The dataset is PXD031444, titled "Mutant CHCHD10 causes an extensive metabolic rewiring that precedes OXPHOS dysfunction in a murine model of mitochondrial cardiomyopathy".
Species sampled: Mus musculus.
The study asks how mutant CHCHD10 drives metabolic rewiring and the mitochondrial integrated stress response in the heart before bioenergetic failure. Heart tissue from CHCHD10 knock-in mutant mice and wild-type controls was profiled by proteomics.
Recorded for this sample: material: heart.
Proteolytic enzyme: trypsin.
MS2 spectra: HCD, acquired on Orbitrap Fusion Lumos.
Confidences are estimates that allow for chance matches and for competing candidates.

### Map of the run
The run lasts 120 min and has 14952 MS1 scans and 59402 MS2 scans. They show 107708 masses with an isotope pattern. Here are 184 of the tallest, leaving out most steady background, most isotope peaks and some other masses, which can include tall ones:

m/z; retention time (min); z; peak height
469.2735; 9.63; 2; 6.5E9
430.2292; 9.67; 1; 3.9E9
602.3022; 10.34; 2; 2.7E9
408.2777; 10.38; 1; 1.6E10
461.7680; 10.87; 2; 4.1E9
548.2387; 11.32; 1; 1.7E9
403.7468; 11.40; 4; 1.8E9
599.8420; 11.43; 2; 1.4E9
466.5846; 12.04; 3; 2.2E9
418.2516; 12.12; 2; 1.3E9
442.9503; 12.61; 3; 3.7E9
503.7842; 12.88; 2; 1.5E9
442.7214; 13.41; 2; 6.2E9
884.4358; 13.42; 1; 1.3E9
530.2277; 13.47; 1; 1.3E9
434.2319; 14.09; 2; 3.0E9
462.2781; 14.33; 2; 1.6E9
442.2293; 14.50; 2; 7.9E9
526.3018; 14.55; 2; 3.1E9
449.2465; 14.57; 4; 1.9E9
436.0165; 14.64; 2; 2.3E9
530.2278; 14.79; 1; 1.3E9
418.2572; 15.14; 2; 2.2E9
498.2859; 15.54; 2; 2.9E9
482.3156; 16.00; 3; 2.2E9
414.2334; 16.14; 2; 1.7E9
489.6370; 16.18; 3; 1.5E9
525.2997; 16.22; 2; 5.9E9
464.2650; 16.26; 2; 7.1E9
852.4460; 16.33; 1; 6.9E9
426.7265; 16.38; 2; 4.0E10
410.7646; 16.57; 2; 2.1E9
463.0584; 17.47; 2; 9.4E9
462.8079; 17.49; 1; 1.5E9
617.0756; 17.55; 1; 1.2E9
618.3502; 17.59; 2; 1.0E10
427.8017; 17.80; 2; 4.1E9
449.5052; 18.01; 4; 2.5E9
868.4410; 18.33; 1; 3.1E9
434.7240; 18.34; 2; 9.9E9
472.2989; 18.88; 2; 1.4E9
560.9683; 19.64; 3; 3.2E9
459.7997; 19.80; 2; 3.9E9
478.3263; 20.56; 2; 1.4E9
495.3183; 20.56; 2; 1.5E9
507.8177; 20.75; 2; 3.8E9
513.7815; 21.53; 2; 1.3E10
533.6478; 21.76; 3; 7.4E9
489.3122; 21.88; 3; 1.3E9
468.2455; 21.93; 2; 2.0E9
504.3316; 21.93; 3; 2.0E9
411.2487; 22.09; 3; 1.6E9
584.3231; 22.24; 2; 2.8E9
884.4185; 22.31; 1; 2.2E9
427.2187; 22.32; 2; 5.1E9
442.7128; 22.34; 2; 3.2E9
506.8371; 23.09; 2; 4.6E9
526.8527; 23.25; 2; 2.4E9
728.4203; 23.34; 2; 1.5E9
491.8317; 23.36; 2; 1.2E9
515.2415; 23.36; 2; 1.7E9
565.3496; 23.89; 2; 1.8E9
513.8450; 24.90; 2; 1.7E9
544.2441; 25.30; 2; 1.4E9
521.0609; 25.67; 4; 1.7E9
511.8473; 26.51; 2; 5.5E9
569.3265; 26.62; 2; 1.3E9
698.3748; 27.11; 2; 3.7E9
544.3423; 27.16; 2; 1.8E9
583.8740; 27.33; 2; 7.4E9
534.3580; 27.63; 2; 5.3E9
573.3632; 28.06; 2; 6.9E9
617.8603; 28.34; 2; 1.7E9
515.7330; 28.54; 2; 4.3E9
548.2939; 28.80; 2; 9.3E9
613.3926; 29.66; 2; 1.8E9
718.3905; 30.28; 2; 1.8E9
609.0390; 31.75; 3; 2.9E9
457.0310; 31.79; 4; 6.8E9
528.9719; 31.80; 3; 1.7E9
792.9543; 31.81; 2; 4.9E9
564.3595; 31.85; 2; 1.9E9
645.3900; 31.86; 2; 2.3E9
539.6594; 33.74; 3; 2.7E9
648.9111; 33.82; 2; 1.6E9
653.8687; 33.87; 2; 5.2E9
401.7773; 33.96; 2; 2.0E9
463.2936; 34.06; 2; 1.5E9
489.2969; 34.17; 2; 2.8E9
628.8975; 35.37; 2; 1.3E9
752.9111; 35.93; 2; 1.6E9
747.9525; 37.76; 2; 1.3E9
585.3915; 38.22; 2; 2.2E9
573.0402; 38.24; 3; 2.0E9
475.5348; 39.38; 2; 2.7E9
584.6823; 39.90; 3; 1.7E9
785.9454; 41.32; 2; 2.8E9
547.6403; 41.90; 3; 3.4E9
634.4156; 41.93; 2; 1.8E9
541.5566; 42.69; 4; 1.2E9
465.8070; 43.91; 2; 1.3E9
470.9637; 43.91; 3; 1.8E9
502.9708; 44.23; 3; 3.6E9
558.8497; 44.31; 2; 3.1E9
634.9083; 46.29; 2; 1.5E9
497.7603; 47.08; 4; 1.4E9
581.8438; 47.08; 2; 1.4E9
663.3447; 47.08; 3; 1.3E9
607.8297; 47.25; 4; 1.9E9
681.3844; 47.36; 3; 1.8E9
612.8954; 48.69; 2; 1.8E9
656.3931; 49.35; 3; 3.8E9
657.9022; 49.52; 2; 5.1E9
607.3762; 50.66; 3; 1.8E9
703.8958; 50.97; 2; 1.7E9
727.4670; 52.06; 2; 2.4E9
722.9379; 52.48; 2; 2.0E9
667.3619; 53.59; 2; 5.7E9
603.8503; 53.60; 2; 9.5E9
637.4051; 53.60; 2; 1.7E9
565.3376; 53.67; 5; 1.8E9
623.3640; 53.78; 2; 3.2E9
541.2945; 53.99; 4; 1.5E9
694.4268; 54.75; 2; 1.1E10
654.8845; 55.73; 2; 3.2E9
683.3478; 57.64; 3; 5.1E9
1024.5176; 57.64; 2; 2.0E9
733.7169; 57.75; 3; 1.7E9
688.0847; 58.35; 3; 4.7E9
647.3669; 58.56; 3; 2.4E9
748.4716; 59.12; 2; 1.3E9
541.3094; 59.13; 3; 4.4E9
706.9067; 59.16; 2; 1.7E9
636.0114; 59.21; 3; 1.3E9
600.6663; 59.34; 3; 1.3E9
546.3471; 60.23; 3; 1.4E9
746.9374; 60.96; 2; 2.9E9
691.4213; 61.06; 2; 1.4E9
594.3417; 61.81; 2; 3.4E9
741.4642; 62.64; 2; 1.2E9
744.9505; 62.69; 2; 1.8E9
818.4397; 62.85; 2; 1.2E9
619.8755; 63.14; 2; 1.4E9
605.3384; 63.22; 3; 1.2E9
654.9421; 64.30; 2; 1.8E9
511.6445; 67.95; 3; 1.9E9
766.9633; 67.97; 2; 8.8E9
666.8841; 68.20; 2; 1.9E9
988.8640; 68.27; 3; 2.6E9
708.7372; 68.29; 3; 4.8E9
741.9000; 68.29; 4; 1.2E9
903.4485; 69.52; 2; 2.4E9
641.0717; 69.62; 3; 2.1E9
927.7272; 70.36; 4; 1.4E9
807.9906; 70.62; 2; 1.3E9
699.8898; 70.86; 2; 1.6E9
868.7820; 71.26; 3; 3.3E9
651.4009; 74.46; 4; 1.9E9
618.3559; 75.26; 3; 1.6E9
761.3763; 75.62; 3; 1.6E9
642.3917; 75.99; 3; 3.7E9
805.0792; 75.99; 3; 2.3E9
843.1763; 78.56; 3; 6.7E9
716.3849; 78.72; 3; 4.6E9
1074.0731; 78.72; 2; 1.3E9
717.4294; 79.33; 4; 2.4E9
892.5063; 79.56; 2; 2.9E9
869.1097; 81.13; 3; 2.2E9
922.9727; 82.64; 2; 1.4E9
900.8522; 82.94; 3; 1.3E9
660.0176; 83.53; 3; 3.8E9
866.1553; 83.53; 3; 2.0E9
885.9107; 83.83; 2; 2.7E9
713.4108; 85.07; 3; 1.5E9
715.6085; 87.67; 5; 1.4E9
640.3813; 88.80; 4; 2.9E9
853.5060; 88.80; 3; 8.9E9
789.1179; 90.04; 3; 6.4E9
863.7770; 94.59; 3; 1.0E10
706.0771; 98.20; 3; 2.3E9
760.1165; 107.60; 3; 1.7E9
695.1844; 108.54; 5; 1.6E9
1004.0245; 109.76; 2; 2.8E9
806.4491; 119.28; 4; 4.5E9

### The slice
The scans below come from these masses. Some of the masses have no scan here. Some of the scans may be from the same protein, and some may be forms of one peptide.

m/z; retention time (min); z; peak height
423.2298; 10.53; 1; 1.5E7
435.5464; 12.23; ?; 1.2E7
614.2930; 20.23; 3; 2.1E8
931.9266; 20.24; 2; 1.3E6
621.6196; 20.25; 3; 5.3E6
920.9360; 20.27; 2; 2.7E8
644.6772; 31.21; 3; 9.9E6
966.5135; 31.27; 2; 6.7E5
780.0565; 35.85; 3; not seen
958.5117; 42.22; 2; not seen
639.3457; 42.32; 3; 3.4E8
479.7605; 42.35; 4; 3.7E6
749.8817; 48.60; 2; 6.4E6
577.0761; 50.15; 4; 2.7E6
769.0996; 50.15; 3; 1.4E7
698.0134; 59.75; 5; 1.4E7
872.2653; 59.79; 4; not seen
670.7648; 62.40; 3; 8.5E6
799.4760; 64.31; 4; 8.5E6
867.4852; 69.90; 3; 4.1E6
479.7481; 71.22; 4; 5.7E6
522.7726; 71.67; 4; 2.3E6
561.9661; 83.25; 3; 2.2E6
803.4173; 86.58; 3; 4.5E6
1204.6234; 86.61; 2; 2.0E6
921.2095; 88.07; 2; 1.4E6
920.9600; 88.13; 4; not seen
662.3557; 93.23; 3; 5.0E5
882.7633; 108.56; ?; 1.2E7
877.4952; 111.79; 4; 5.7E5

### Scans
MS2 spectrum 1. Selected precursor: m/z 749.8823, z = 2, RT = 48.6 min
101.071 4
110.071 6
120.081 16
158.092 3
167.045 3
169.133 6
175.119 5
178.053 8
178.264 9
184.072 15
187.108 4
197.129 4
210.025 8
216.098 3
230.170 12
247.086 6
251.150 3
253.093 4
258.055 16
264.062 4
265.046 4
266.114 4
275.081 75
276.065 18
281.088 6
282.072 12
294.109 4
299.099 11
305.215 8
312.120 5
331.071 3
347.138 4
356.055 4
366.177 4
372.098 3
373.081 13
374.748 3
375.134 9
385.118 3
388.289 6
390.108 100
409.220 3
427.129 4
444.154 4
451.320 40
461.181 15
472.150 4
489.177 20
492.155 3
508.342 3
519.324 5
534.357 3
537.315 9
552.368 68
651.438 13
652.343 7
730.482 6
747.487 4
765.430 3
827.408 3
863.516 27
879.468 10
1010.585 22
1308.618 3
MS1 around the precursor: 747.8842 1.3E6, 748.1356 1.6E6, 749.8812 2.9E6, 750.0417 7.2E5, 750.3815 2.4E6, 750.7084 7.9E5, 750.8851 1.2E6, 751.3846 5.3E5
Candidate sequences: {"NC[Carbamidomethyl]DVFDPVTK[TMTpro]": "99%"}
Ion assignments:
ion	m/z
b3+	390.108
b2+	275.081
y2+	552.368
y1+	451.320
y5+	863.516
y6+	1010.585
b4+	489.177
internal C[Carbamidomethyl]D	276.065
b2-NH3+	258.055
immonium F	120.081
a4+	461.181
y3+	651.438
b3-NH3+	373.081
internal C[Carbamidomethyl]DV	375.134
tag ion	305.215
a2+	247.086
y4-H2O+	730.482
internal PV-CO	169.133
internal PV	197.129
b4-NH3+	472.150
b3-H2O+	372.098
y2-H2O+	534.357

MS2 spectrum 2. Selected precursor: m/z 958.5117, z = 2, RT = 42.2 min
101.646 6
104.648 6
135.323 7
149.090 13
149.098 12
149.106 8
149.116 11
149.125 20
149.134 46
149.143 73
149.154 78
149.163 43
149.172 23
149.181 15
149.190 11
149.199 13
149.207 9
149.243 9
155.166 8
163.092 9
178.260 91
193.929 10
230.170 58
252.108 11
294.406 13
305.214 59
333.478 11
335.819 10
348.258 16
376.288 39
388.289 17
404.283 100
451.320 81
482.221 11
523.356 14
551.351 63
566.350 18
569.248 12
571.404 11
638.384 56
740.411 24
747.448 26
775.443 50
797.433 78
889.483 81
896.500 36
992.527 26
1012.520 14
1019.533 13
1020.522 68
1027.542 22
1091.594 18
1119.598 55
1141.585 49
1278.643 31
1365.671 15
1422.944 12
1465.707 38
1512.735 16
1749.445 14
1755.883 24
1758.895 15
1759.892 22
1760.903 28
Candidate sequences: {"[TMTpro]-VFSHNMVGSSDK[TMTpro]": "99%"}
Ion assignments:
ion	m/z
b1+	404.283
b5+	889.483
y1+	451.320
y5+	797.433
b6+	1020.522
b2+	551.351
tag ion	305.214
b3+	638.384
b7+	1119.598
b4+	775.443
y8+	1141.585
a1+	376.288
b11+	1465.707
y6+	896.500
y9+	1278.643
a6+	992.527
a4+	747.448
y4+	740.411
y7+	1027.542
a7+	1091.594
y2+	566.350
y11+	1512.735
y10+	1365.671
a2+	523.356
internal HNMV	482.221
internal HN	252.108

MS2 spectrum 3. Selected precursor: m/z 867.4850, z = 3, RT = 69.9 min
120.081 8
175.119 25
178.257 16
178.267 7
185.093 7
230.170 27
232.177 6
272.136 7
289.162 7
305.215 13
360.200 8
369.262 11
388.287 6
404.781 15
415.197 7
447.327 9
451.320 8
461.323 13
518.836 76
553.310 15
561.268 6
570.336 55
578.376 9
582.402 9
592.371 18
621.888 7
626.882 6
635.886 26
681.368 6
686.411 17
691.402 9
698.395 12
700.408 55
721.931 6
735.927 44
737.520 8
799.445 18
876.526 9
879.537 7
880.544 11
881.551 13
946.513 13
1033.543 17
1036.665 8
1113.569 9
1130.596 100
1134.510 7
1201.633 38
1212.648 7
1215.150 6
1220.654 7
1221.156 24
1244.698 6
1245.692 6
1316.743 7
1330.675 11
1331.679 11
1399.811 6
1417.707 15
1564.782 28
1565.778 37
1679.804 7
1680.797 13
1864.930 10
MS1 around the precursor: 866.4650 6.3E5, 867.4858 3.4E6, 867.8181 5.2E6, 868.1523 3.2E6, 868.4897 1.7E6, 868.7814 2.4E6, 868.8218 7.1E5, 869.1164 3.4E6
Candidate sequences: {"[TMTpro]-K[TMTpro]ALDFSEAPSFTQPLANR": "99%"}
Ion assignments:
ion	m/z
y10+	1130.596
b4++	518.836
y5+	570.336
b7++	700.408
b8++	735.927
y11+	1201.633
y14+ isotope	1565.778
y14+	1564.782
b6++	635.886
y1+	175.119
y7+	799.445
b5++	592.371
y9+	1033.543
b2++	404.781
y13+	1417.707
y5-NH3+	553.310
tag ion	305.215
y8+	946.513
y15+ isotope	1680.797
b3++	461.323
y6+	698.395
y12+ isotope	1331.679
y12+	1330.675
b1++	369.262
b7-H2O++	691.402
y10-NH3+	1113.569
b1+	737.520
y3+	360.200
b4+	1036.665
immonium F	120.081
internal PS	185.093
y2+	289.162
y15+	1679.804
y2-NH3+	272.136
internal PSFTQ	561.268
y6-NH3+	681.368
b7+	1399.811
b6-H2O++	626.882

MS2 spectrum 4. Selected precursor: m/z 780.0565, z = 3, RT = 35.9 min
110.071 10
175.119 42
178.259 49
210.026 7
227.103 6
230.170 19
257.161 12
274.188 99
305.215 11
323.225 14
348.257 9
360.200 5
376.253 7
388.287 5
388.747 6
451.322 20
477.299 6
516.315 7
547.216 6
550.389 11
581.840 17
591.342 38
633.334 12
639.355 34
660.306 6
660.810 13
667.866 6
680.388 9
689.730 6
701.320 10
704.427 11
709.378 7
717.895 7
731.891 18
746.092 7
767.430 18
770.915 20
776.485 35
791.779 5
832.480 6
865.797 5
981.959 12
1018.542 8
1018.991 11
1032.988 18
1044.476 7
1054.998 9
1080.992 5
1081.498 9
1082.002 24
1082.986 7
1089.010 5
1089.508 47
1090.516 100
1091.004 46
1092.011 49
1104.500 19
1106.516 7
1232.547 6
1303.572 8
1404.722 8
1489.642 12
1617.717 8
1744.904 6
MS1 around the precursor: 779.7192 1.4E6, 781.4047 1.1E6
Candidate sequences: {"[TMTpro]-ATNLQGEAQC[Carbamidomethyl]EC[Carbamidomethyl]RLEVR": "99%"}
Ion assignments:
ion	m/z
y2+	274.188
y1+	175.119
b3+	591.342
y8-NH3+	1104.500
b15++	1032.988
y10++	660.810
y16++	981.959
y2-NH3+	257.161
y12-NH3+	1489.642
b4+	704.427
tag ion	305.215
a1+	348.257
b7+	1018.542
y13-NH3+	1617.717
b1+	376.253
y4+	516.315
b2+	477.299
b5+	832.480
y9-NH3+	1232.547

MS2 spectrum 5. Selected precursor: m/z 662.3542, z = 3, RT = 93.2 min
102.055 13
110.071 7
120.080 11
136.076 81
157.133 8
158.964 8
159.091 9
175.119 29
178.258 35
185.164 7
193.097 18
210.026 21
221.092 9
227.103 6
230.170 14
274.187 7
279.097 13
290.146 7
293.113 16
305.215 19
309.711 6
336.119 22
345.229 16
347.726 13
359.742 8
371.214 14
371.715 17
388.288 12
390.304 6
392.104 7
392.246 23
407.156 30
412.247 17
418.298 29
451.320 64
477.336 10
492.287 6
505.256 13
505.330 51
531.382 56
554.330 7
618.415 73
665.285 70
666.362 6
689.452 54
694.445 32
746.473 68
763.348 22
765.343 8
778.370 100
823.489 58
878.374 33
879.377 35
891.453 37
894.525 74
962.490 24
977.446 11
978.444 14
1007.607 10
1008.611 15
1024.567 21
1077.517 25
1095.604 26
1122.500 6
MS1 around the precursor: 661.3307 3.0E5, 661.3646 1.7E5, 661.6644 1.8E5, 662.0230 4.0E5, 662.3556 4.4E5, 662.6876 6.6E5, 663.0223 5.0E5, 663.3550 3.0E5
Candidate sequences: {"[TMTpro]-SIIAGYNAILC[Carbamidomethyl]C[Carbamidomethyl]AVR": "90%"}
Ion assignments:
ion	m/z
y6+	778.370
immonium Y	136.076
b3+	618.415
y5+	665.285
b5+	746.473
b4+	689.452
b2+	505.330
y7+	891.453
y1+	175.119
y8+	962.490
b1+	392.246
tag ion	305.215
internal GY-CO	193.097
y4+	505.256
a2+	477.336
internal GY	221.092
y2+	274.187
internal C[Carbamidomethyl]C[Carbamidomethyl]A	392.104

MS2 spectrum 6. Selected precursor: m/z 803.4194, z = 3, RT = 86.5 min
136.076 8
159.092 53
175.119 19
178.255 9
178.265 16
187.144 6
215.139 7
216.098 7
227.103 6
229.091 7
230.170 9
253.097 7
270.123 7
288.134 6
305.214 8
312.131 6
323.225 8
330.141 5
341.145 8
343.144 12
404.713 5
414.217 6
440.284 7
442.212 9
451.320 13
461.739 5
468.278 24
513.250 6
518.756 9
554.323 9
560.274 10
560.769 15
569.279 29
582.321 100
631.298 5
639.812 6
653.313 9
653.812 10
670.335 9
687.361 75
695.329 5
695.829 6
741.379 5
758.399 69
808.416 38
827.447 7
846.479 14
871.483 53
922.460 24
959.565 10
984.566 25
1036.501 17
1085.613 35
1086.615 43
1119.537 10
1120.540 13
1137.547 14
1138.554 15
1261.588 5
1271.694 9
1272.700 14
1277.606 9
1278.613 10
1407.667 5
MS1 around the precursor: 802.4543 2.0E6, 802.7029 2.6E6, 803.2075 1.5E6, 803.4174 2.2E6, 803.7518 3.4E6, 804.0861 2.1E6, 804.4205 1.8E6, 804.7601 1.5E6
Candidate sequences: {"[TMTpro]-YNPENNTWTLIAPMNVAR": "99%"}
Ion assignments:
ion	m/z
b2+	582.321
y6+	687.361
y7+	758.399
immonium W	159.092
y8+	871.483
y10+ isotope	1086.615
b4+	808.416
y10+	1085.613
y9+	984.566
b5+	922.460
b1+	468.278
y1+	175.119
b6+	1036.501
b7+ isotope	1138.554
b7+	1137.547
b7-H2O+ isotope	1120.540
internal PMN	343.144
b7-H2O+	1119.537
y6-NH3+	670.335
internal PMNV	442.212
a2+	554.323
y11+	1271.694
internal NPE	341.145
tag ion	305.214
immonium Y	136.076
internal NT	216.098
internal TL	215.139
a1+	440.284
internal NN	229.091
internal TW-H2O	270.123
internal NNT-H2O	312.131
internal TW	288.134
internal PMNVA	513.250
internal TL-CO	187.144
internal PE	227.103
internal NNT	330.141

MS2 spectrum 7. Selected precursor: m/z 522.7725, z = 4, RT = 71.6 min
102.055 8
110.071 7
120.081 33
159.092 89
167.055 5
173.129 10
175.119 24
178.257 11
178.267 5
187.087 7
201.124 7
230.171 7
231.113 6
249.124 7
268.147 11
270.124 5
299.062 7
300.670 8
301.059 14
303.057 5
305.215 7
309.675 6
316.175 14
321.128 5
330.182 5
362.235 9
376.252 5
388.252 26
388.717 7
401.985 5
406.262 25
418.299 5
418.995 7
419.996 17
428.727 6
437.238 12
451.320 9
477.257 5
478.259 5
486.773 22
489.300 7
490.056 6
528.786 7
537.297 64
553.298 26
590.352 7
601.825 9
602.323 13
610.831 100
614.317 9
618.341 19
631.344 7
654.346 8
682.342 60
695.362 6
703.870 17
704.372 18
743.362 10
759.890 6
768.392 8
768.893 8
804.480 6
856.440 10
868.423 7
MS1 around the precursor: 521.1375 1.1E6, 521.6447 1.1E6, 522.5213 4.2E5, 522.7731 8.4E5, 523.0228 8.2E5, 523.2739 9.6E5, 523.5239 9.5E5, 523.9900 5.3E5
Candidate sequences: {"[TMTpro]-TM[Oxidation]EWFTVLEHYRR": "99%"}
Ion assignments:
ion	m/z
y9++	610.831
immonium W	159.092
y8++	537.297
b3+	682.342
immonium F	120.081
b2+	553.298
b1+	406.262
y1+	175.119
y7++	486.773
b3-CH4SO+	618.341
y10++ isotope	704.372
y10++	703.870
y4++	316.175
y9-NH3++	602.323
y6++	437.238
y6-NH3+	856.440
internal TV-CO	173.129
y5-NH3+	743.362
y4-NH3+	614.317
y9-H2O++	601.825
y11++ isotope	768.893
immonium E	102.055
y11++	768.392
a3+	654.346
b4+	868.423
tag ion	305.215
y4+	631.344
y8-NH3++	528.786
immonium H	110.071
internal FT	249.124
internal TV	201.124
b2-CH4SO+	489.300
internal FT-H2O	231.113
y6-NH3++	428.727
y10-NH3++	695.362
y7-NH3++	478.259
y3-NH3+	477.257

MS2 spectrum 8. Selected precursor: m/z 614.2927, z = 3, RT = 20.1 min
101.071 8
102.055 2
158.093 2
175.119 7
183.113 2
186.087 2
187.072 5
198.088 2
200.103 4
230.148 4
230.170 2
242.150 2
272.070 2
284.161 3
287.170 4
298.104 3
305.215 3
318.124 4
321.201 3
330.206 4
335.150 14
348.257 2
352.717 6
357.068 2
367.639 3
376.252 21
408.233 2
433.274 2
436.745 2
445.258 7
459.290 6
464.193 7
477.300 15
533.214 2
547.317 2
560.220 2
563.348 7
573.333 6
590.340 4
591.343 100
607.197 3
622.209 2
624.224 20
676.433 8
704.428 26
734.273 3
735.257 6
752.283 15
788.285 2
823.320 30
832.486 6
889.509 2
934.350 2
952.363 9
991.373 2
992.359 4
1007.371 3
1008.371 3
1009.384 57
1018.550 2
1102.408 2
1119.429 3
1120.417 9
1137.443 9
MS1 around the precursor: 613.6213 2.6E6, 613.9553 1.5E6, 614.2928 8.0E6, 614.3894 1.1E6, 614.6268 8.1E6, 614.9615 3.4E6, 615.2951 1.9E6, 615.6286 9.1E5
Against scan 4, this peptide measures about 497.29 Da lighter. Shared peaks include scan 4's b1+, b2+, b3+, b4+, b5+, b7+ and y1+.
Candidate sequences: {"[TMTpro]-ATNLQGEAQC[Carbamidomethyl]EC[Carbamidomethyl]R": "99%"}
Ion assignments:
ion	m/z
b3+	591.343
y8+	1009.384
y6+	823.320
b4+	704.428
b1+	376.252
y4+	624.224
y5+	752.283
b2+	477.300
y2+	335.150
y9-NH3+	1120.417
y9+	1137.443
y7+	952.363
a4+	676.433
immonium Q	101.071
y3+	464.193
a3+	563.348
y1+	175.119
y5-NH3+	735.257
b5+	832.486
b3-H2O+	573.333
b2-H2O+	459.290
internal GE	187.072
y8-NH3+	992.359
y2-NH3+	318.124
internal AQ	200.103
y5-H2O++	367.639
y4-NH3+	607.197
y5-H2O+	734.273
tag ion	305.215
y9-H2O+	1119.429
y1-NH3+	158.093
y8-H2O+	991.373
y9-H2O++	560.220
internal LQ	242.150
a1+	348.257
b6+	889.509
internal QG	186.087
b7+	1018.550
immonium E	102.055
y7-H2O+	934.350

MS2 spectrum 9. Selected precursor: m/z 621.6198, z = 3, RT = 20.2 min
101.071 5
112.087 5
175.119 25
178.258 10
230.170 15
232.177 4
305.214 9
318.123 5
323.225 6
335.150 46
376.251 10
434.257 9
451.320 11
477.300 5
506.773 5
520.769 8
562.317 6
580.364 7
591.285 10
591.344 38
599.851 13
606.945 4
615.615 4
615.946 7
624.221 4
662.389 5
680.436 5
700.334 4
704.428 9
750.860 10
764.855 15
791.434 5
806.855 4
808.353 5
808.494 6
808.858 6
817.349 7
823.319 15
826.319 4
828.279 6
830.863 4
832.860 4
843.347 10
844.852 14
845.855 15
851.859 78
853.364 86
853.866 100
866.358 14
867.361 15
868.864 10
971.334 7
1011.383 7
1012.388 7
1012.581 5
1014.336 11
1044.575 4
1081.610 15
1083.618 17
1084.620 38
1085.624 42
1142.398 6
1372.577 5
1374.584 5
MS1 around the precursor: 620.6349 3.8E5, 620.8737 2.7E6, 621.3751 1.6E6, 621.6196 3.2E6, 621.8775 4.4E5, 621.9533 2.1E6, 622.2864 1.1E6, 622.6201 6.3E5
Relative to scan 8, the neutral mass is about 21.98 Da heavier. Shared peaks include that scan's b1+, b2+, b3+, b4+, y1+, y2+, y4+ and y6+.
Candidate sequences: {"[TMTpro]-ATNLQGEAQC[Carbamidomethyl]EC[Carbamidomethyl]R, carrying a sodium ion in place of a proton (+21.982 Da) at an undetermined site": "90%"}
Ion assignments:
ion	m/z
y2+	335.150
b3+	591.344
y1+	175.119
y6+	823.319
y8-NH3+	1014.336
b1+	376.251
b4+	704.428
tag ion	305.214
p-NH3+++	615.946
y9-NH3+	1142.398
y2-NH3+	318.123
b2+	477.300
immonium R-NH3	112.087
immonium Q	101.071
p-H2O+++	615.615
y4+	624.221

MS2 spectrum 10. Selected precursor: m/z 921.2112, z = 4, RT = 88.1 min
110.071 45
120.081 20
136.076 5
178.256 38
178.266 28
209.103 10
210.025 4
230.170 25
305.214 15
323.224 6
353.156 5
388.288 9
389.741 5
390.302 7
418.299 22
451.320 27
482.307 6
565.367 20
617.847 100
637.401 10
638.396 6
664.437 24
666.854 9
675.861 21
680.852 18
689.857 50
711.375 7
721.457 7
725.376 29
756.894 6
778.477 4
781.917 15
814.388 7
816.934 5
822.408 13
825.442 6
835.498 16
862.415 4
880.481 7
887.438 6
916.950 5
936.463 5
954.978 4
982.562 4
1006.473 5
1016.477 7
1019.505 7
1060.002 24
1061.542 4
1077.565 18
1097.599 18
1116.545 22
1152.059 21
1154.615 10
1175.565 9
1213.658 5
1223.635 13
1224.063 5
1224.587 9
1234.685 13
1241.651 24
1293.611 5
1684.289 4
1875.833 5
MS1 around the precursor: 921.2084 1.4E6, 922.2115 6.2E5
Candidate sequences: {"[TMTpro]-LFVGGGFDGSHAISC[Carbamidomethyl]VEMYDPTRNEWK[TMTpro] with an M+1 precursor": "99%"}
Ion assignments:
ion	m/z
y7++	617.847
b11++	689.857
immonium H	110.071
b12++	725.376
y1+	451.320
y14++	1060.002
b3+	664.437
b10+	1241.651
b1+	418.299
y15++	1116.545
y16++	1152.059
b2+	565.367
immonium F	120.081
b11-H2O++	680.852
b8+	1097.599
b6+	835.498
b13++	781.917
tag ion	305.214
y10++	822.408
b10-H2O+	1223.635
y7+	1234.685
b9+	1154.615
internal HA	209.103
y2+	637.401
y8-NH3++	666.854
a1+	390.302
b4+	721.457
y4+	880.481
b17++	1019.505
y13++	1016.477
b14++	825.442
y9++	756.894
b20++	1224.063
immonium Y	136.076
y24+++	1006.473
internal GSHA	353.156
a10+	1213.658
y12++	936.463
b7+	982.562
b16++	954.978
b5+	778.477

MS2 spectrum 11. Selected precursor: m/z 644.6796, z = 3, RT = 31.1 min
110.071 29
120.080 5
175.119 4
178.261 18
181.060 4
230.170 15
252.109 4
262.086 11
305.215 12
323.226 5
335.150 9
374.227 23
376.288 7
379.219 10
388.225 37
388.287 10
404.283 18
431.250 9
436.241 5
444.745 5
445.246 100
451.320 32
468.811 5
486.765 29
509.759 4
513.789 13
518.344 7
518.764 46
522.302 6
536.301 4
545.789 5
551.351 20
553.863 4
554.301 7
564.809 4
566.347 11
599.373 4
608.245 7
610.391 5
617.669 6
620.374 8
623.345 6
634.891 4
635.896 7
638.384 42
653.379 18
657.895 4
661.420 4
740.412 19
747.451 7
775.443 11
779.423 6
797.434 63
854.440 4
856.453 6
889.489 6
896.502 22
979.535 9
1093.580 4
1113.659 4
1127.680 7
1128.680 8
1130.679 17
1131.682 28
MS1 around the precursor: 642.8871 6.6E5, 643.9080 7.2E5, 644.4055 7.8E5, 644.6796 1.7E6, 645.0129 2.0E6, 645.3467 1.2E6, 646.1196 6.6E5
Compared with scan 2, this peptide measures about 16.01 Da heavier. The peaks in common include that scan's b3+, b4+, b5+, y1+, y2+, y4+, y5+ and y6+.
Candidate sequences: {"[TMTpro]-VFSHNM[Oxidation]VGSSDK[TMTpro]": "99%"}
Ion assignments:
ion	m/z
b5++	445.246
y5+	797.434
b6++	518.764
b3+	638.384
b4++	388.225
y1+	451.320
immonium H	110.071
y6+	896.502
b2+	551.351
y4+	740.412
b1+	404.283
y3+	653.379
tag ion	305.215
internal NM[Oxidation]	262.086
b4+	775.443
y2+	566.347
b4-H2O++	379.219
y7-CH4SO+	979.535
b3-H2O+	620.374
a4+	747.451
a1+	376.288
y5-H2O+	779.423
b5+	889.489
p-CH4SO+++	623.345
b5-H2O++	436.241
a3+	610.391
immonium F	120.080
y8-CH4SO+	1093.580
b6-H2O++	509.759
internal HN	252.109

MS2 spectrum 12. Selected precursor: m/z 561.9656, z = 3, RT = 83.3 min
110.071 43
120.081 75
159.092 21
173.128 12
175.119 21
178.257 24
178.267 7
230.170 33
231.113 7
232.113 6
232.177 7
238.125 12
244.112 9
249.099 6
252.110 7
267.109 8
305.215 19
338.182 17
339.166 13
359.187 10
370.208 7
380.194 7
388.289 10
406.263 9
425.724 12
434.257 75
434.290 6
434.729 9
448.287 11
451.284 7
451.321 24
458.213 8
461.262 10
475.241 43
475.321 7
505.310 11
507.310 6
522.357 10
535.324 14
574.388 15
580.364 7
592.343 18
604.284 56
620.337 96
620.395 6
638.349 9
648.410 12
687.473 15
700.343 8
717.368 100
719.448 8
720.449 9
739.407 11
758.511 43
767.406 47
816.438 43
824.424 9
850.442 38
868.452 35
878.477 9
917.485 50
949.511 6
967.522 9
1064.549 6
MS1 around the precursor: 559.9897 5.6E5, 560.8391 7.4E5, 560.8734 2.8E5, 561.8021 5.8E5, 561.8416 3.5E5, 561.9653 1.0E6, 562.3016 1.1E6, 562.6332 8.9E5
Candidate sequences: {"[TMTpro]-EWFTVLEHYR": "99%"}
Ion assignments:
ion	m/z
y5+	717.368
b2+	620.337
b1+	434.257
immonium F	120.081
y4+	604.284
y7+	917.485
b3+	767.406
immonium H	110.071
y6+	816.438
y3+	475.241
b4-H2O+	850.442
b4+	868.452
immonium W	159.092
y1+	175.119
tag ion	305.215
a2+	592.343
y2+	338.182
y3++	238.125
a3+	739.407
y5++	359.187
b5+	967.522
a1+	406.263
internal EH	267.109
y3-NH3+	458.213
y5-NH3+	700.343
internal LEH	380.194
b5-H2O+	949.511
y8+	1064.549
internal EH-H2O	249.099

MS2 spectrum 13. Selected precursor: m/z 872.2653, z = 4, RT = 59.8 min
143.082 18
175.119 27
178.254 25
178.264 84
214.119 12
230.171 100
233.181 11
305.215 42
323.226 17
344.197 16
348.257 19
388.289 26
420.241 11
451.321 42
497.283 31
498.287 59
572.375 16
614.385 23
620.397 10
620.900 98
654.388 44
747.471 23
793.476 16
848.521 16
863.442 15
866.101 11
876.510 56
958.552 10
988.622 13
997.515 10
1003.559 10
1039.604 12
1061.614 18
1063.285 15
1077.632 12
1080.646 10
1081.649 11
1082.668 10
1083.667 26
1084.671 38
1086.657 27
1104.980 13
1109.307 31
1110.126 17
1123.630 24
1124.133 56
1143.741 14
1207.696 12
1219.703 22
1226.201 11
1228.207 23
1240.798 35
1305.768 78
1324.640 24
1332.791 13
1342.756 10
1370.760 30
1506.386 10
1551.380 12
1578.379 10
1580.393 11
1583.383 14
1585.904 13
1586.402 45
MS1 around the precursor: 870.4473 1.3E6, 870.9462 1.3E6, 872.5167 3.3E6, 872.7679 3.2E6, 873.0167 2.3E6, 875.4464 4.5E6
Candidate sequences: {"AAATK[TMTpro]EPVFIPRPGITYEPPK[TMTpro]YK[TMTpro]": "99%"}
Ion assignments:
ion	m/z
y5++	620.900
y17++	1305.768
b6+	876.510
b18++ isotope	1124.133
tag ion	305.215
y1+	451.321
y5+	1240.798
b18++	1123.630
y2+	614.385
b5+	747.471
b9+	1219.703
b2+	143.082
a6+	848.521
b12++	793.476
internal PVF	344.197
y4++	572.375
y4+	1143.741
b10+	1332.791
y13++	1077.632
b3+	214.119

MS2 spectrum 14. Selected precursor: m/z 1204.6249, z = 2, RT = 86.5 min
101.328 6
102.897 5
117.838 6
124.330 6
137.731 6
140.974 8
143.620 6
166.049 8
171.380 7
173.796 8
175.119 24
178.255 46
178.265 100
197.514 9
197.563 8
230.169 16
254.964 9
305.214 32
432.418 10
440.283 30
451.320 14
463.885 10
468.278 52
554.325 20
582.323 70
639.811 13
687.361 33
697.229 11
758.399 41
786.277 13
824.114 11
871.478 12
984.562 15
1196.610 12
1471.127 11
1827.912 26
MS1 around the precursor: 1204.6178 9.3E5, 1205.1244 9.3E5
The same neutral mass as scan 6, at another charge and at about the same time. Recurring here: scan 6's b1+, b2+, y1+, y6+, y7+, y8+ and y9+.
Candidate sequences: {"[TMTpro]-YNPENNTWTLIAPMNVAR": "90%"}
Ion assignments:
ion	m/z
b2+	582.323
b1+	468.278
y7+	758.399
y6+	687.361
tag ion	305.214
a1+	440.283
y1+	175.119
a2+	554.325
y9+	984.562
y8+	871.478

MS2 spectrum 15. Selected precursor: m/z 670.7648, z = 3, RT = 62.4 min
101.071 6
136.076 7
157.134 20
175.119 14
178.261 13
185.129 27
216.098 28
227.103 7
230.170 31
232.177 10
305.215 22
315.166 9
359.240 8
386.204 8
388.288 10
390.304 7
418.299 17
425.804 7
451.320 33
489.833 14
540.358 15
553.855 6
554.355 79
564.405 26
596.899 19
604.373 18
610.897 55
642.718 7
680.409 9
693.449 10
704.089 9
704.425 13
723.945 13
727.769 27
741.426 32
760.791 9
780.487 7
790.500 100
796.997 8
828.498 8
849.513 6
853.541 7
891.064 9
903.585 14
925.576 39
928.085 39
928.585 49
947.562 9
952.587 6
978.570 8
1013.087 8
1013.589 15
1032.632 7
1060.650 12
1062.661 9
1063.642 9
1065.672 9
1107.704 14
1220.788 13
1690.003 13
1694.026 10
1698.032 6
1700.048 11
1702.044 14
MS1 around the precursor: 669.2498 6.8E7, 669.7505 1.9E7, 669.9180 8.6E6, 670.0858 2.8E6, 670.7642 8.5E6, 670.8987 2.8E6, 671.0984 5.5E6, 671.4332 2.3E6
Candidate sequences: {"[TMTpro]-LK[TMTpro]QELPELK[TMTpro]": "99%"}
Ion assignments:
ion	m/z
y4+	790.500
b4++	554.355
b5++	610.897
y1+	451.320
y2+	564.405
tag ion	305.215
b1+	418.299
b4+	1107.704
y5+	903.585
b3++	489.833
b7++	723.945
b5+	1220.788
y3+	693.449
y8++	796.997
b2++	425.804
b8++	780.487
a1+	390.304
y6+	1032.632
immonium Q	101.071

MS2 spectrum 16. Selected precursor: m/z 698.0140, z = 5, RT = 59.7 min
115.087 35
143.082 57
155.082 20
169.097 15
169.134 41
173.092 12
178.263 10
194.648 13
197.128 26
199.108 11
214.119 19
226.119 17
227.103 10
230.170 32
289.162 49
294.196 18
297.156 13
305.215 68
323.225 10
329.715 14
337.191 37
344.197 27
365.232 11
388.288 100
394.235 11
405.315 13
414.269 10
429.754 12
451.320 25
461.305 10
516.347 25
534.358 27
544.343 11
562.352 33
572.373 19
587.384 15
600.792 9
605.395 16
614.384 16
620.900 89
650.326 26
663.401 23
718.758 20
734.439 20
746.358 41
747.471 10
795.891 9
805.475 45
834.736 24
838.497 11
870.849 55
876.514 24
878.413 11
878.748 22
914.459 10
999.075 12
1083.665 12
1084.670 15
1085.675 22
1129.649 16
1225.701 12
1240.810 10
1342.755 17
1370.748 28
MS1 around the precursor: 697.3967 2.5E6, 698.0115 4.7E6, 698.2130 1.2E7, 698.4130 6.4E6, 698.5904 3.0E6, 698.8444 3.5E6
The same neutral mass as scan 13, in a different charge state and at about the same time. Recurring here: scan 13's b2+, b3+, b5+, b6+, y1+, y2+, y4++ and y5++.
Candidate sequences: {"AAATK[TMTpro]EPVFIPRPGITYEPPK[TMTpro]YK[TMTpro]": "99%"}
Ion assignments:
ion	m/z
y5++	620.900
tag ion	305.215
b2+	143.082
y17+++	870.849
y15+++	805.475
a2+	115.087
internal PVF	344.197
y1+	451.320
b6+	876.514
internal TK[TMTpro]E	663.401
y13+++	718.758
internal ATK[TMTpro]E	734.439
b3+	214.119
y4++	572.373
internal ATK[TMTpro]	605.395
y2+	614.384
internal ATK[TMTpro]-H2O	587.384
b4-H2O+	297.156
b6-H2O++	429.754
y16+++	838.497
b5-H2O++	365.232
y5+++	414.269
b5+	747.471

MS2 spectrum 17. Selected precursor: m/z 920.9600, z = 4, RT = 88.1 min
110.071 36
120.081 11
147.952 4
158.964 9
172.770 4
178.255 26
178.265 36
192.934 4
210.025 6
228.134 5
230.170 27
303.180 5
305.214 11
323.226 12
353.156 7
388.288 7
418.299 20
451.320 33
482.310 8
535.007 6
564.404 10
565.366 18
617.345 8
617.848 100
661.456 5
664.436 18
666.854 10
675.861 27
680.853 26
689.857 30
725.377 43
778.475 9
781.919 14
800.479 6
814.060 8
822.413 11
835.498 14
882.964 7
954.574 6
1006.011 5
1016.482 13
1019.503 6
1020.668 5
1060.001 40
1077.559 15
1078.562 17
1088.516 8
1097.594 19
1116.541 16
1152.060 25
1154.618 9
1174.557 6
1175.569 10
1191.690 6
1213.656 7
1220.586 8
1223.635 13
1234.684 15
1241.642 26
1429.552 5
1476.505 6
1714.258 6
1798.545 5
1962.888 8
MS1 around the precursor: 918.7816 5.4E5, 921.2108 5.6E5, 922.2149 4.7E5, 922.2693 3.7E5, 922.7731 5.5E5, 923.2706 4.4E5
Candidate sequences: {"[TMTpro]-LFVGGGFDGSHAISC[Carbamidomethyl]VEMYDPTRNEWK[TMTpro]": "99%"}
Ion assignments:
ion	m/z
y7++	617.848
b12++	725.377
y14++	1060.001
immonium H	110.071
y1+	451.320
b11++	689.857
b11-H2O++	680.853
b10+	1241.642
y16++	1152.060
b1+	418.299
b8+	1097.594
b3+	664.436
b2+	565.366
y15++	1116.541
y7+	1234.684
b13++	781.919
b6+	835.498
y13++	1016.482
b10-H2O+	1223.635
tag ion	305.214
immonium F	120.081
y10++	822.413
y8-NH3++	666.854
b5+	778.475
b9+	1154.618
y26+++	1088.516
y17+++	814.060
y17++	1220.586
internal GSHA	353.156
a10+	1213.656
b17++	1019.503

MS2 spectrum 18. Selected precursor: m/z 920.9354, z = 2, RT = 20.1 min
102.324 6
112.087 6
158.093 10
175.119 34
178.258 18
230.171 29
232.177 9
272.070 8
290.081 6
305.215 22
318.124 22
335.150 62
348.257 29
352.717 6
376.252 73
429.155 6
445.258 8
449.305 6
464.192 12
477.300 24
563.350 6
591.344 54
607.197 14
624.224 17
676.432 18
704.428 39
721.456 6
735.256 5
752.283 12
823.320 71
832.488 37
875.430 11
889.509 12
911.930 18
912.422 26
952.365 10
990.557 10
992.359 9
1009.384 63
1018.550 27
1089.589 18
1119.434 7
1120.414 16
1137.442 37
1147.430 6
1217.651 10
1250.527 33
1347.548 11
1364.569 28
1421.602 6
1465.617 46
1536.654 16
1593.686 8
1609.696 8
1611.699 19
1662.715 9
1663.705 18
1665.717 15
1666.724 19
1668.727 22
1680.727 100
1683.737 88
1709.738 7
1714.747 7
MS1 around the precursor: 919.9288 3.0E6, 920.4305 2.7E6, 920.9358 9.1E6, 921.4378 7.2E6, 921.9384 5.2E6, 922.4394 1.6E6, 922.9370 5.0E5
Same neutral mass as scan 8, in a different charge state and at about the same time. The peaks in common include scan 8's y2+, y3+, y4+, y5+, y6+, y7+, y8+ and y9+.
Candidate sequences: {"[TMTpro]-ATNLQGEAQC[Carbamidomethyl]EC[Carbamidomethyl]R": "99%"}
Ion assignments:
ion	m/z
b1+	376.252
y6+	823.320
y8+	1009.384
y2+	335.150
b3+	591.344
y12+	1465.617
b4+	704.428
y9+	1137.442
b5+	832.488
y1+	175.119
y10+	1250.527
a1+	348.257
y11+	1364.569
b7+	1018.550
p-NH3++	912.422
b2+	477.300
tag ion	305.215
y2-NH3+	318.124
a4+	676.432
b8+	1089.589
p-H2O++	911.930
y4+	624.224
y9-NH3+	1120.414
y4-NH3+	607.197
b6+	889.509
y3+	464.192
y5+	752.283
y11-NH3+	1347.548
y1-NH3+	158.093
a7+	990.557
y7+	952.365
b9+	1217.651
y8-NH3+	992.359
internal C[Carbamidomethyl]E-H2O	272.070
y9-H2O+	1119.434
a3+	563.350
internal C[Carbamidomethyl]E	290.081
immonium R-NH3	112.087
a2+	449.305
y5-NH3+	735.256

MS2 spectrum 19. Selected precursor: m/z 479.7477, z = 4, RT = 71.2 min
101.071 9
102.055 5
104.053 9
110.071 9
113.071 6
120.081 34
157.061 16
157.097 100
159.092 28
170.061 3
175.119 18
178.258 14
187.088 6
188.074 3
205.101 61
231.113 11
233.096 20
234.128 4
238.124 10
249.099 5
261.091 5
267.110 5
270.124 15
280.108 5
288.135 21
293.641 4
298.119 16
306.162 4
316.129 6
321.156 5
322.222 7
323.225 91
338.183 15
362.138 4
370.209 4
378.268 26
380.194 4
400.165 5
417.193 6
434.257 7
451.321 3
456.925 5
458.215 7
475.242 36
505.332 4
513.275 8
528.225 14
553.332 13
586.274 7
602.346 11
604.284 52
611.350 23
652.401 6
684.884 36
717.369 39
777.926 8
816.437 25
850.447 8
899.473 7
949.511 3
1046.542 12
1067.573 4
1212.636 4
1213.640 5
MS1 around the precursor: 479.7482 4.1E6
Relative to scan 12, this peptide measures about 232.09 Da heavier. The peaks in common include scan 12's y1+, y2+, y3+, y3++, y4+, y5+ and y6+.
Candidate sequences: {"[TMTpro]-TMEWFTVLEHYR": "99%"}
Ion assignments:
ion	m/z
y4+	604.284
y5+	717.369
y3+	475.242
immonium F	120.081
immonium W	159.092
a1+	378.268
y6+	816.437
y1+	175.119
y2+	338.183
y8-H2O+	1046.542
y3++	238.124
immonium M	104.053
immonium H	110.071
y7-H2O+	899.473
y4-H2O+	586.274
y3-NH3+	458.215
y2-NH3+	321.156
immonium E	102.055
internal LEH	380.194
y4-H2O++	293.641

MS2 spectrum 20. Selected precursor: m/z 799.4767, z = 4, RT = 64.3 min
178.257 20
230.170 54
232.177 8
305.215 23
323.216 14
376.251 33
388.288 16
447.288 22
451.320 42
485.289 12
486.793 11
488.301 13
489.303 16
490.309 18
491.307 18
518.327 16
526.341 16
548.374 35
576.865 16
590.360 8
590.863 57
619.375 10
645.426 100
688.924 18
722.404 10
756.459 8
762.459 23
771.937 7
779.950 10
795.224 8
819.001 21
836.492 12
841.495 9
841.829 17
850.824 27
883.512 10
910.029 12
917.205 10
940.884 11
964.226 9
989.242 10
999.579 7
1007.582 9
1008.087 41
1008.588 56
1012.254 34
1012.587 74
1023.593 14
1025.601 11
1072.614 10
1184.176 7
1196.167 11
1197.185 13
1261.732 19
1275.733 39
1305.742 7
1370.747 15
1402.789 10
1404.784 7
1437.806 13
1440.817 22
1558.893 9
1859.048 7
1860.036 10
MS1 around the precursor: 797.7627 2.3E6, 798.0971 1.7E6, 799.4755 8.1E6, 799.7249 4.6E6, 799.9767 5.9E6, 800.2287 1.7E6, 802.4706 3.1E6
Candidate sequences: {"[TMTpro]-AAATK[TMTpro]EPVFIPRPGITYEPPK[TMTpro]": "99%"}
Ion assignments:
ion	m/z
y3+	645.426
b6++	590.863
y15++ isotope	1008.588
y1+	451.320
y15++	1008.087
b18++	1275.733
y2+	548.374
b1+	376.251
b18+++	850.824
b9++	762.459
tag ion	305.215
b2+	447.288
b10++	819.001
b8++	688.924
b3+	518.327
b5++	526.341
y3++	323.216
y12++	836.492
y13++	910.029
b4+	619.375
y11++	779.950
y16++	1072.614
y11+	1558.893
y4-H2O+	756.459
p-NH3++++	795.224
y15-NH3++	999.579
y9+	1305.742

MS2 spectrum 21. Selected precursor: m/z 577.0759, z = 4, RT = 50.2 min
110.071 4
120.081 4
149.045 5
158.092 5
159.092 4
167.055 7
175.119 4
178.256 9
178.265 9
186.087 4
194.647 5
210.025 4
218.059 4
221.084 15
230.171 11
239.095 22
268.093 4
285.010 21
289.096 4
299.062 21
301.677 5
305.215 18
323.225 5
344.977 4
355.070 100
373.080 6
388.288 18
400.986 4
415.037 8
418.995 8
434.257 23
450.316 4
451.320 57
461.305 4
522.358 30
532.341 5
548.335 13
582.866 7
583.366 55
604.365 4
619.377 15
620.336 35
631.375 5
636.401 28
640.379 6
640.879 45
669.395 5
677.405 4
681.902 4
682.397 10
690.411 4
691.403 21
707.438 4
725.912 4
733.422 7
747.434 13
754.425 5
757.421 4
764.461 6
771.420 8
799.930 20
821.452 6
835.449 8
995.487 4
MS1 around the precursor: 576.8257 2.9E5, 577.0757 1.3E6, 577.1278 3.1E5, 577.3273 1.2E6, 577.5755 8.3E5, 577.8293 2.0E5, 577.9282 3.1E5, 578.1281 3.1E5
Candidate sequences: {"[TMTpro]-EWLK[TMTpro]DTC[Carbamidomethyl]GANAK[TMTpro]": "99%"}
Ion assignments:
ion	m/z
y1+	451.320
b4++	583.366
b5++	640.879
b2+	620.336
y2+	522.358
y3+	636.401
b1+	434.257
b6++	691.403
b8++	799.930
tag ion	305.215
y3-NH3+	619.377
y5-NH3+	747.434
internal K[TMTpro]D	548.335
b6-H2O++	682.397
b7++	771.420
b9++	835.449
b3+	733.422
y5+	764.461
internal AN-CO	158.092
internal C[Carbamidomethyl]GA	289.096
internal AN	186.087
immonium W	159.092
y4-NH3+	690.411
y4+	707.438
internal C[Carbamidomethyl]G	218.059

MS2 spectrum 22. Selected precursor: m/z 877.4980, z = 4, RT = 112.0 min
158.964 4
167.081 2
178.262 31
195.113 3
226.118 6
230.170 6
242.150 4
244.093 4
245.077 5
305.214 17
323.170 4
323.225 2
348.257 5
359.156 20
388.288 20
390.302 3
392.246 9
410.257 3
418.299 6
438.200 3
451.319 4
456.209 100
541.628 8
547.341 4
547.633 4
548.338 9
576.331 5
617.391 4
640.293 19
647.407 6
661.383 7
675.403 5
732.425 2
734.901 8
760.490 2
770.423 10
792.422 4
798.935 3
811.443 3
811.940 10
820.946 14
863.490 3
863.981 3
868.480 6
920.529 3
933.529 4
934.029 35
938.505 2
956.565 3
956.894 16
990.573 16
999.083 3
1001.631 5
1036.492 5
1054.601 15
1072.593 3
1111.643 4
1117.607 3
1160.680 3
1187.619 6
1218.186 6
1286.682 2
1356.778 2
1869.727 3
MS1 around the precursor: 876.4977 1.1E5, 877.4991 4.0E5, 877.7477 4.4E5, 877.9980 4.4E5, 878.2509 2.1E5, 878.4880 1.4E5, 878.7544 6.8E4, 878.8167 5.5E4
Candidate sequences: {"[TMTpro]-IENMEDK[TMTpro]ATLILQIVDK[TMTpro]PSPPQD": "99%"}
Ion assignments:
ion	m/z
y4+	456.209
b11++	934.029
y3+	359.156
y6+	640.293
tag ion	305.214
b12++	990.573
b13++	1054.601
b9++	820.946
b8++	770.423
b9-H2O++	811.940
internal DK[TMTpro]	548.338
b7++	734.901
b3+	661.383
b16++	1218.186
internal PQ	226.118
y8+	1187.619
internal VDK[TMTpro]	647.407
b10-H2O++	868.480
b1+	418.299
b6+	1036.492
y2-NH3+	245.077
internal PPQ	323.170
b4+	792.422
internal LQ	242.150
y2-H2O+	244.093
b2+	547.341
internal K[TMTpro]PS	617.391
y7+	1072.593
y4-H2O+	438.200
b15++	1160.680
a1+	390.302
b17+++	956.565
internal PP	195.113
internal DK[TMTpro]PS	732.425
y9+	1286.682
internal IVDK[TMTpro]	760.490

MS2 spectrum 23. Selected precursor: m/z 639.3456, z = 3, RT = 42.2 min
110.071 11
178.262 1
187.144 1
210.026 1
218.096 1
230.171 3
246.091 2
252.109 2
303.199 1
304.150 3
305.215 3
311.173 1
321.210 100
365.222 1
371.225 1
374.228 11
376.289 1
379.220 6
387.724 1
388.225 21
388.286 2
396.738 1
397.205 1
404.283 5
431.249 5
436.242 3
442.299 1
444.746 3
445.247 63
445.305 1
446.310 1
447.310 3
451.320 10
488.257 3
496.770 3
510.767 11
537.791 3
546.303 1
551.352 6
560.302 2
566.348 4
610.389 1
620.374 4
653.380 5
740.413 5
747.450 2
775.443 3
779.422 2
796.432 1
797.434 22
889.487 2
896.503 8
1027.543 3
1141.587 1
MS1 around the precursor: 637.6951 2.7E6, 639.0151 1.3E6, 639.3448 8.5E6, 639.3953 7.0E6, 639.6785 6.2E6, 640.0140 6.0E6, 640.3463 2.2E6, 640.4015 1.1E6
The same neutral mass as scan 2, at another charge and at about the same time. Shared peaks include scan 2's b5+, y1+, y2+, y4+, y5+, y6+, y7+ and y8+.
Candidate sequences: {"[TMTpro]-VFSHNMVGSSDK[TMTpro]": "99%"}
Ion assignments:
ion	m/z
b5++	445.247
y5+	797.434
b4++	388.225
immonium H	110.071
b6++	510.767
y1+	451.320
y6+	896.503
b4-H2O++	379.220
b2+	551.352
y3+	653.380
y4+	740.413
b1+	404.283
b3-H2O+	620.374
y2+	566.348
b4+	775.443
y7+	1027.543
tag ion	305.215
b5-H2O++	436.242
a4+	747.450
b7++	560.302
internal NM	246.091
y5-H2O+	779.422
b5+	889.487
internal HN	252.109
internal NM-CO	218.096
y8+	1141.587
a1+	376.289
a3+	610.389

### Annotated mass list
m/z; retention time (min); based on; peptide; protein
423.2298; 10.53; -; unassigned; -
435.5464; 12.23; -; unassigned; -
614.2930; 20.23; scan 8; [TMTpro]-ATNLQGEAQC[Carbamidomethyl]EC[Carbamidomethyl]R; Mybpc3
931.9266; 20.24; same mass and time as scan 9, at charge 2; [TMTpro]-ATNLQGEAQC[Carbamidomethyl]EC[Carbamidomethyl]R with a sodium ion in place of a proton (+21.982 Da) (unlocalised); Mybpc3
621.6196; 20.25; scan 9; [TMTpro]-ATNLQGEAQC[Carbamidomethyl]EC[Carbamidomethyl]R with a sodium ion in place of a proton (+21.982 Da); the site is not settled; Mybpc3
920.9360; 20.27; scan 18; [TMTpro]-ATNLQGEAQC[Carbamidomethyl]EC[Carbamidomethyl]R; Mybpc3
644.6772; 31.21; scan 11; [TMTpro]-VFSHNM[Oxidation]VGSSDK[TMTpro]; Mybpc3
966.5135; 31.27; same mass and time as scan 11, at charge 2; [TMTpro]-VFSHNM[Oxidation]VGSSDK[TMTpro]; Mybpc3
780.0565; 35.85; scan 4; [TMTpro]-ATNLQGEAQC[Carbamidomethyl]EC[Carbamidomethyl]RLEVR; Mybpc3
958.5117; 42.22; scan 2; [TMTpro]-VFSHNMVGSSDK[TMTpro]; Mybpc3
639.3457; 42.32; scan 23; [TMTpro]-VFSHNMVGSSDK[TMTpro]; Mybpc3
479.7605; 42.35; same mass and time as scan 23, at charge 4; [TMTpro]-VFSHNMVGSSDK[TMTpro]; Mybpc3
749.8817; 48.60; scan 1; NC[Carbamidomethyl]DVFDPVTK[TMTpro]; Ivns1abp
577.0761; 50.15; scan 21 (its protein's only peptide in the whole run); [TMTpro]-EWLK[TMTpro]DTC[Carbamidomethyl]GANAK[TMTpro]; Banf1 (rests on one peptide)
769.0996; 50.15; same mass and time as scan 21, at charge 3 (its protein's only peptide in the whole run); [TMTpro]-EWLK[TMTpro]DTC[Carbamidomethyl]GANAK[TMTpro]; Banf1 (rests on one peptide)
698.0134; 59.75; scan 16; AAATK[TMTpro]EPVFIPRPGITYEPPK[TMTpro]YK[TMTpro]; Mybpc3
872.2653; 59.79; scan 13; AAATK[TMTpro]EPVFIPRPGITYEPPK[TMTpro]YK[TMTpro]; Mybpc3
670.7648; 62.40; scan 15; [TMTpro]-LK[TMTpro]QELPELK[TMTpro]; Gpcpd1
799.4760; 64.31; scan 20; [TMTpro]-AAATK[TMTpro]EPVFIPRPGITYEPPK[TMTpro]; Mybpc3
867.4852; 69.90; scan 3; [TMTpro]-K[TMTpro]ALDFSEAPSFTQPLANR; Mybpc3
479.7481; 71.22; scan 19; [TMTpro]-TMEWFTVLEHYR; Mybpc3
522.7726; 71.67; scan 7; [TMTpro]-TM[Oxidation]EWFTVLEHYRR; Mybpc3
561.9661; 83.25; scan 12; [TMTpro]-EWFTVLEHYR; Mybpc3
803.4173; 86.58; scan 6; [TMTpro]-YNPENNTWTLIAPMNVAR; Ivns1abp
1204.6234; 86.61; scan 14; [TMTpro]-YNPENNTWTLIAPMNVAR; Ivns1abp
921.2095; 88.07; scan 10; [TMTpro]-LFVGGGFDGSHAISC[Carbamidomethyl]VEMYDPTRNEWK[TMTpro] with an M+1 precursor; Ivns1abp
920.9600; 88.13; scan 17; [TMTpro]-LFVGGGFDGSHAISC[Carbamidomethyl]VEMYDPTRNEWK[TMTpro]; Ivns1abp
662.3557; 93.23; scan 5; [TMTpro]-SIIAGYNAILC[Carbamidomethyl]C[Carbamidomethyl]AVR; Mybpc3
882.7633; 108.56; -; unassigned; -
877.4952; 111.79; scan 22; [TMTpro]-IENMEDK[TMTpro]ATLILQIVDK[TMTpro]PSPPQD; Mybpc3

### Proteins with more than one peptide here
- Scans 1, 6, 10, 14 and 17: 3 peptides of Influenza virus NS1A-binding protein homolog (Ivns1abp, Q920Q8). These scans cover residues 481-490, 532-549 and 561-587 of its 642 residues.
- Scans 2, 3, 4, 5, 7, 8, 9, 11, 12, 13, 16, 18, 19, 20, 22 and 23: 11 peptides of Myosin-binding protein C, cardiac-type (Mybpc3, O70468). These scans cover residues 1045-1067, 1105-1117, 1135-1201 and 1251-1267 of its 1270 residues.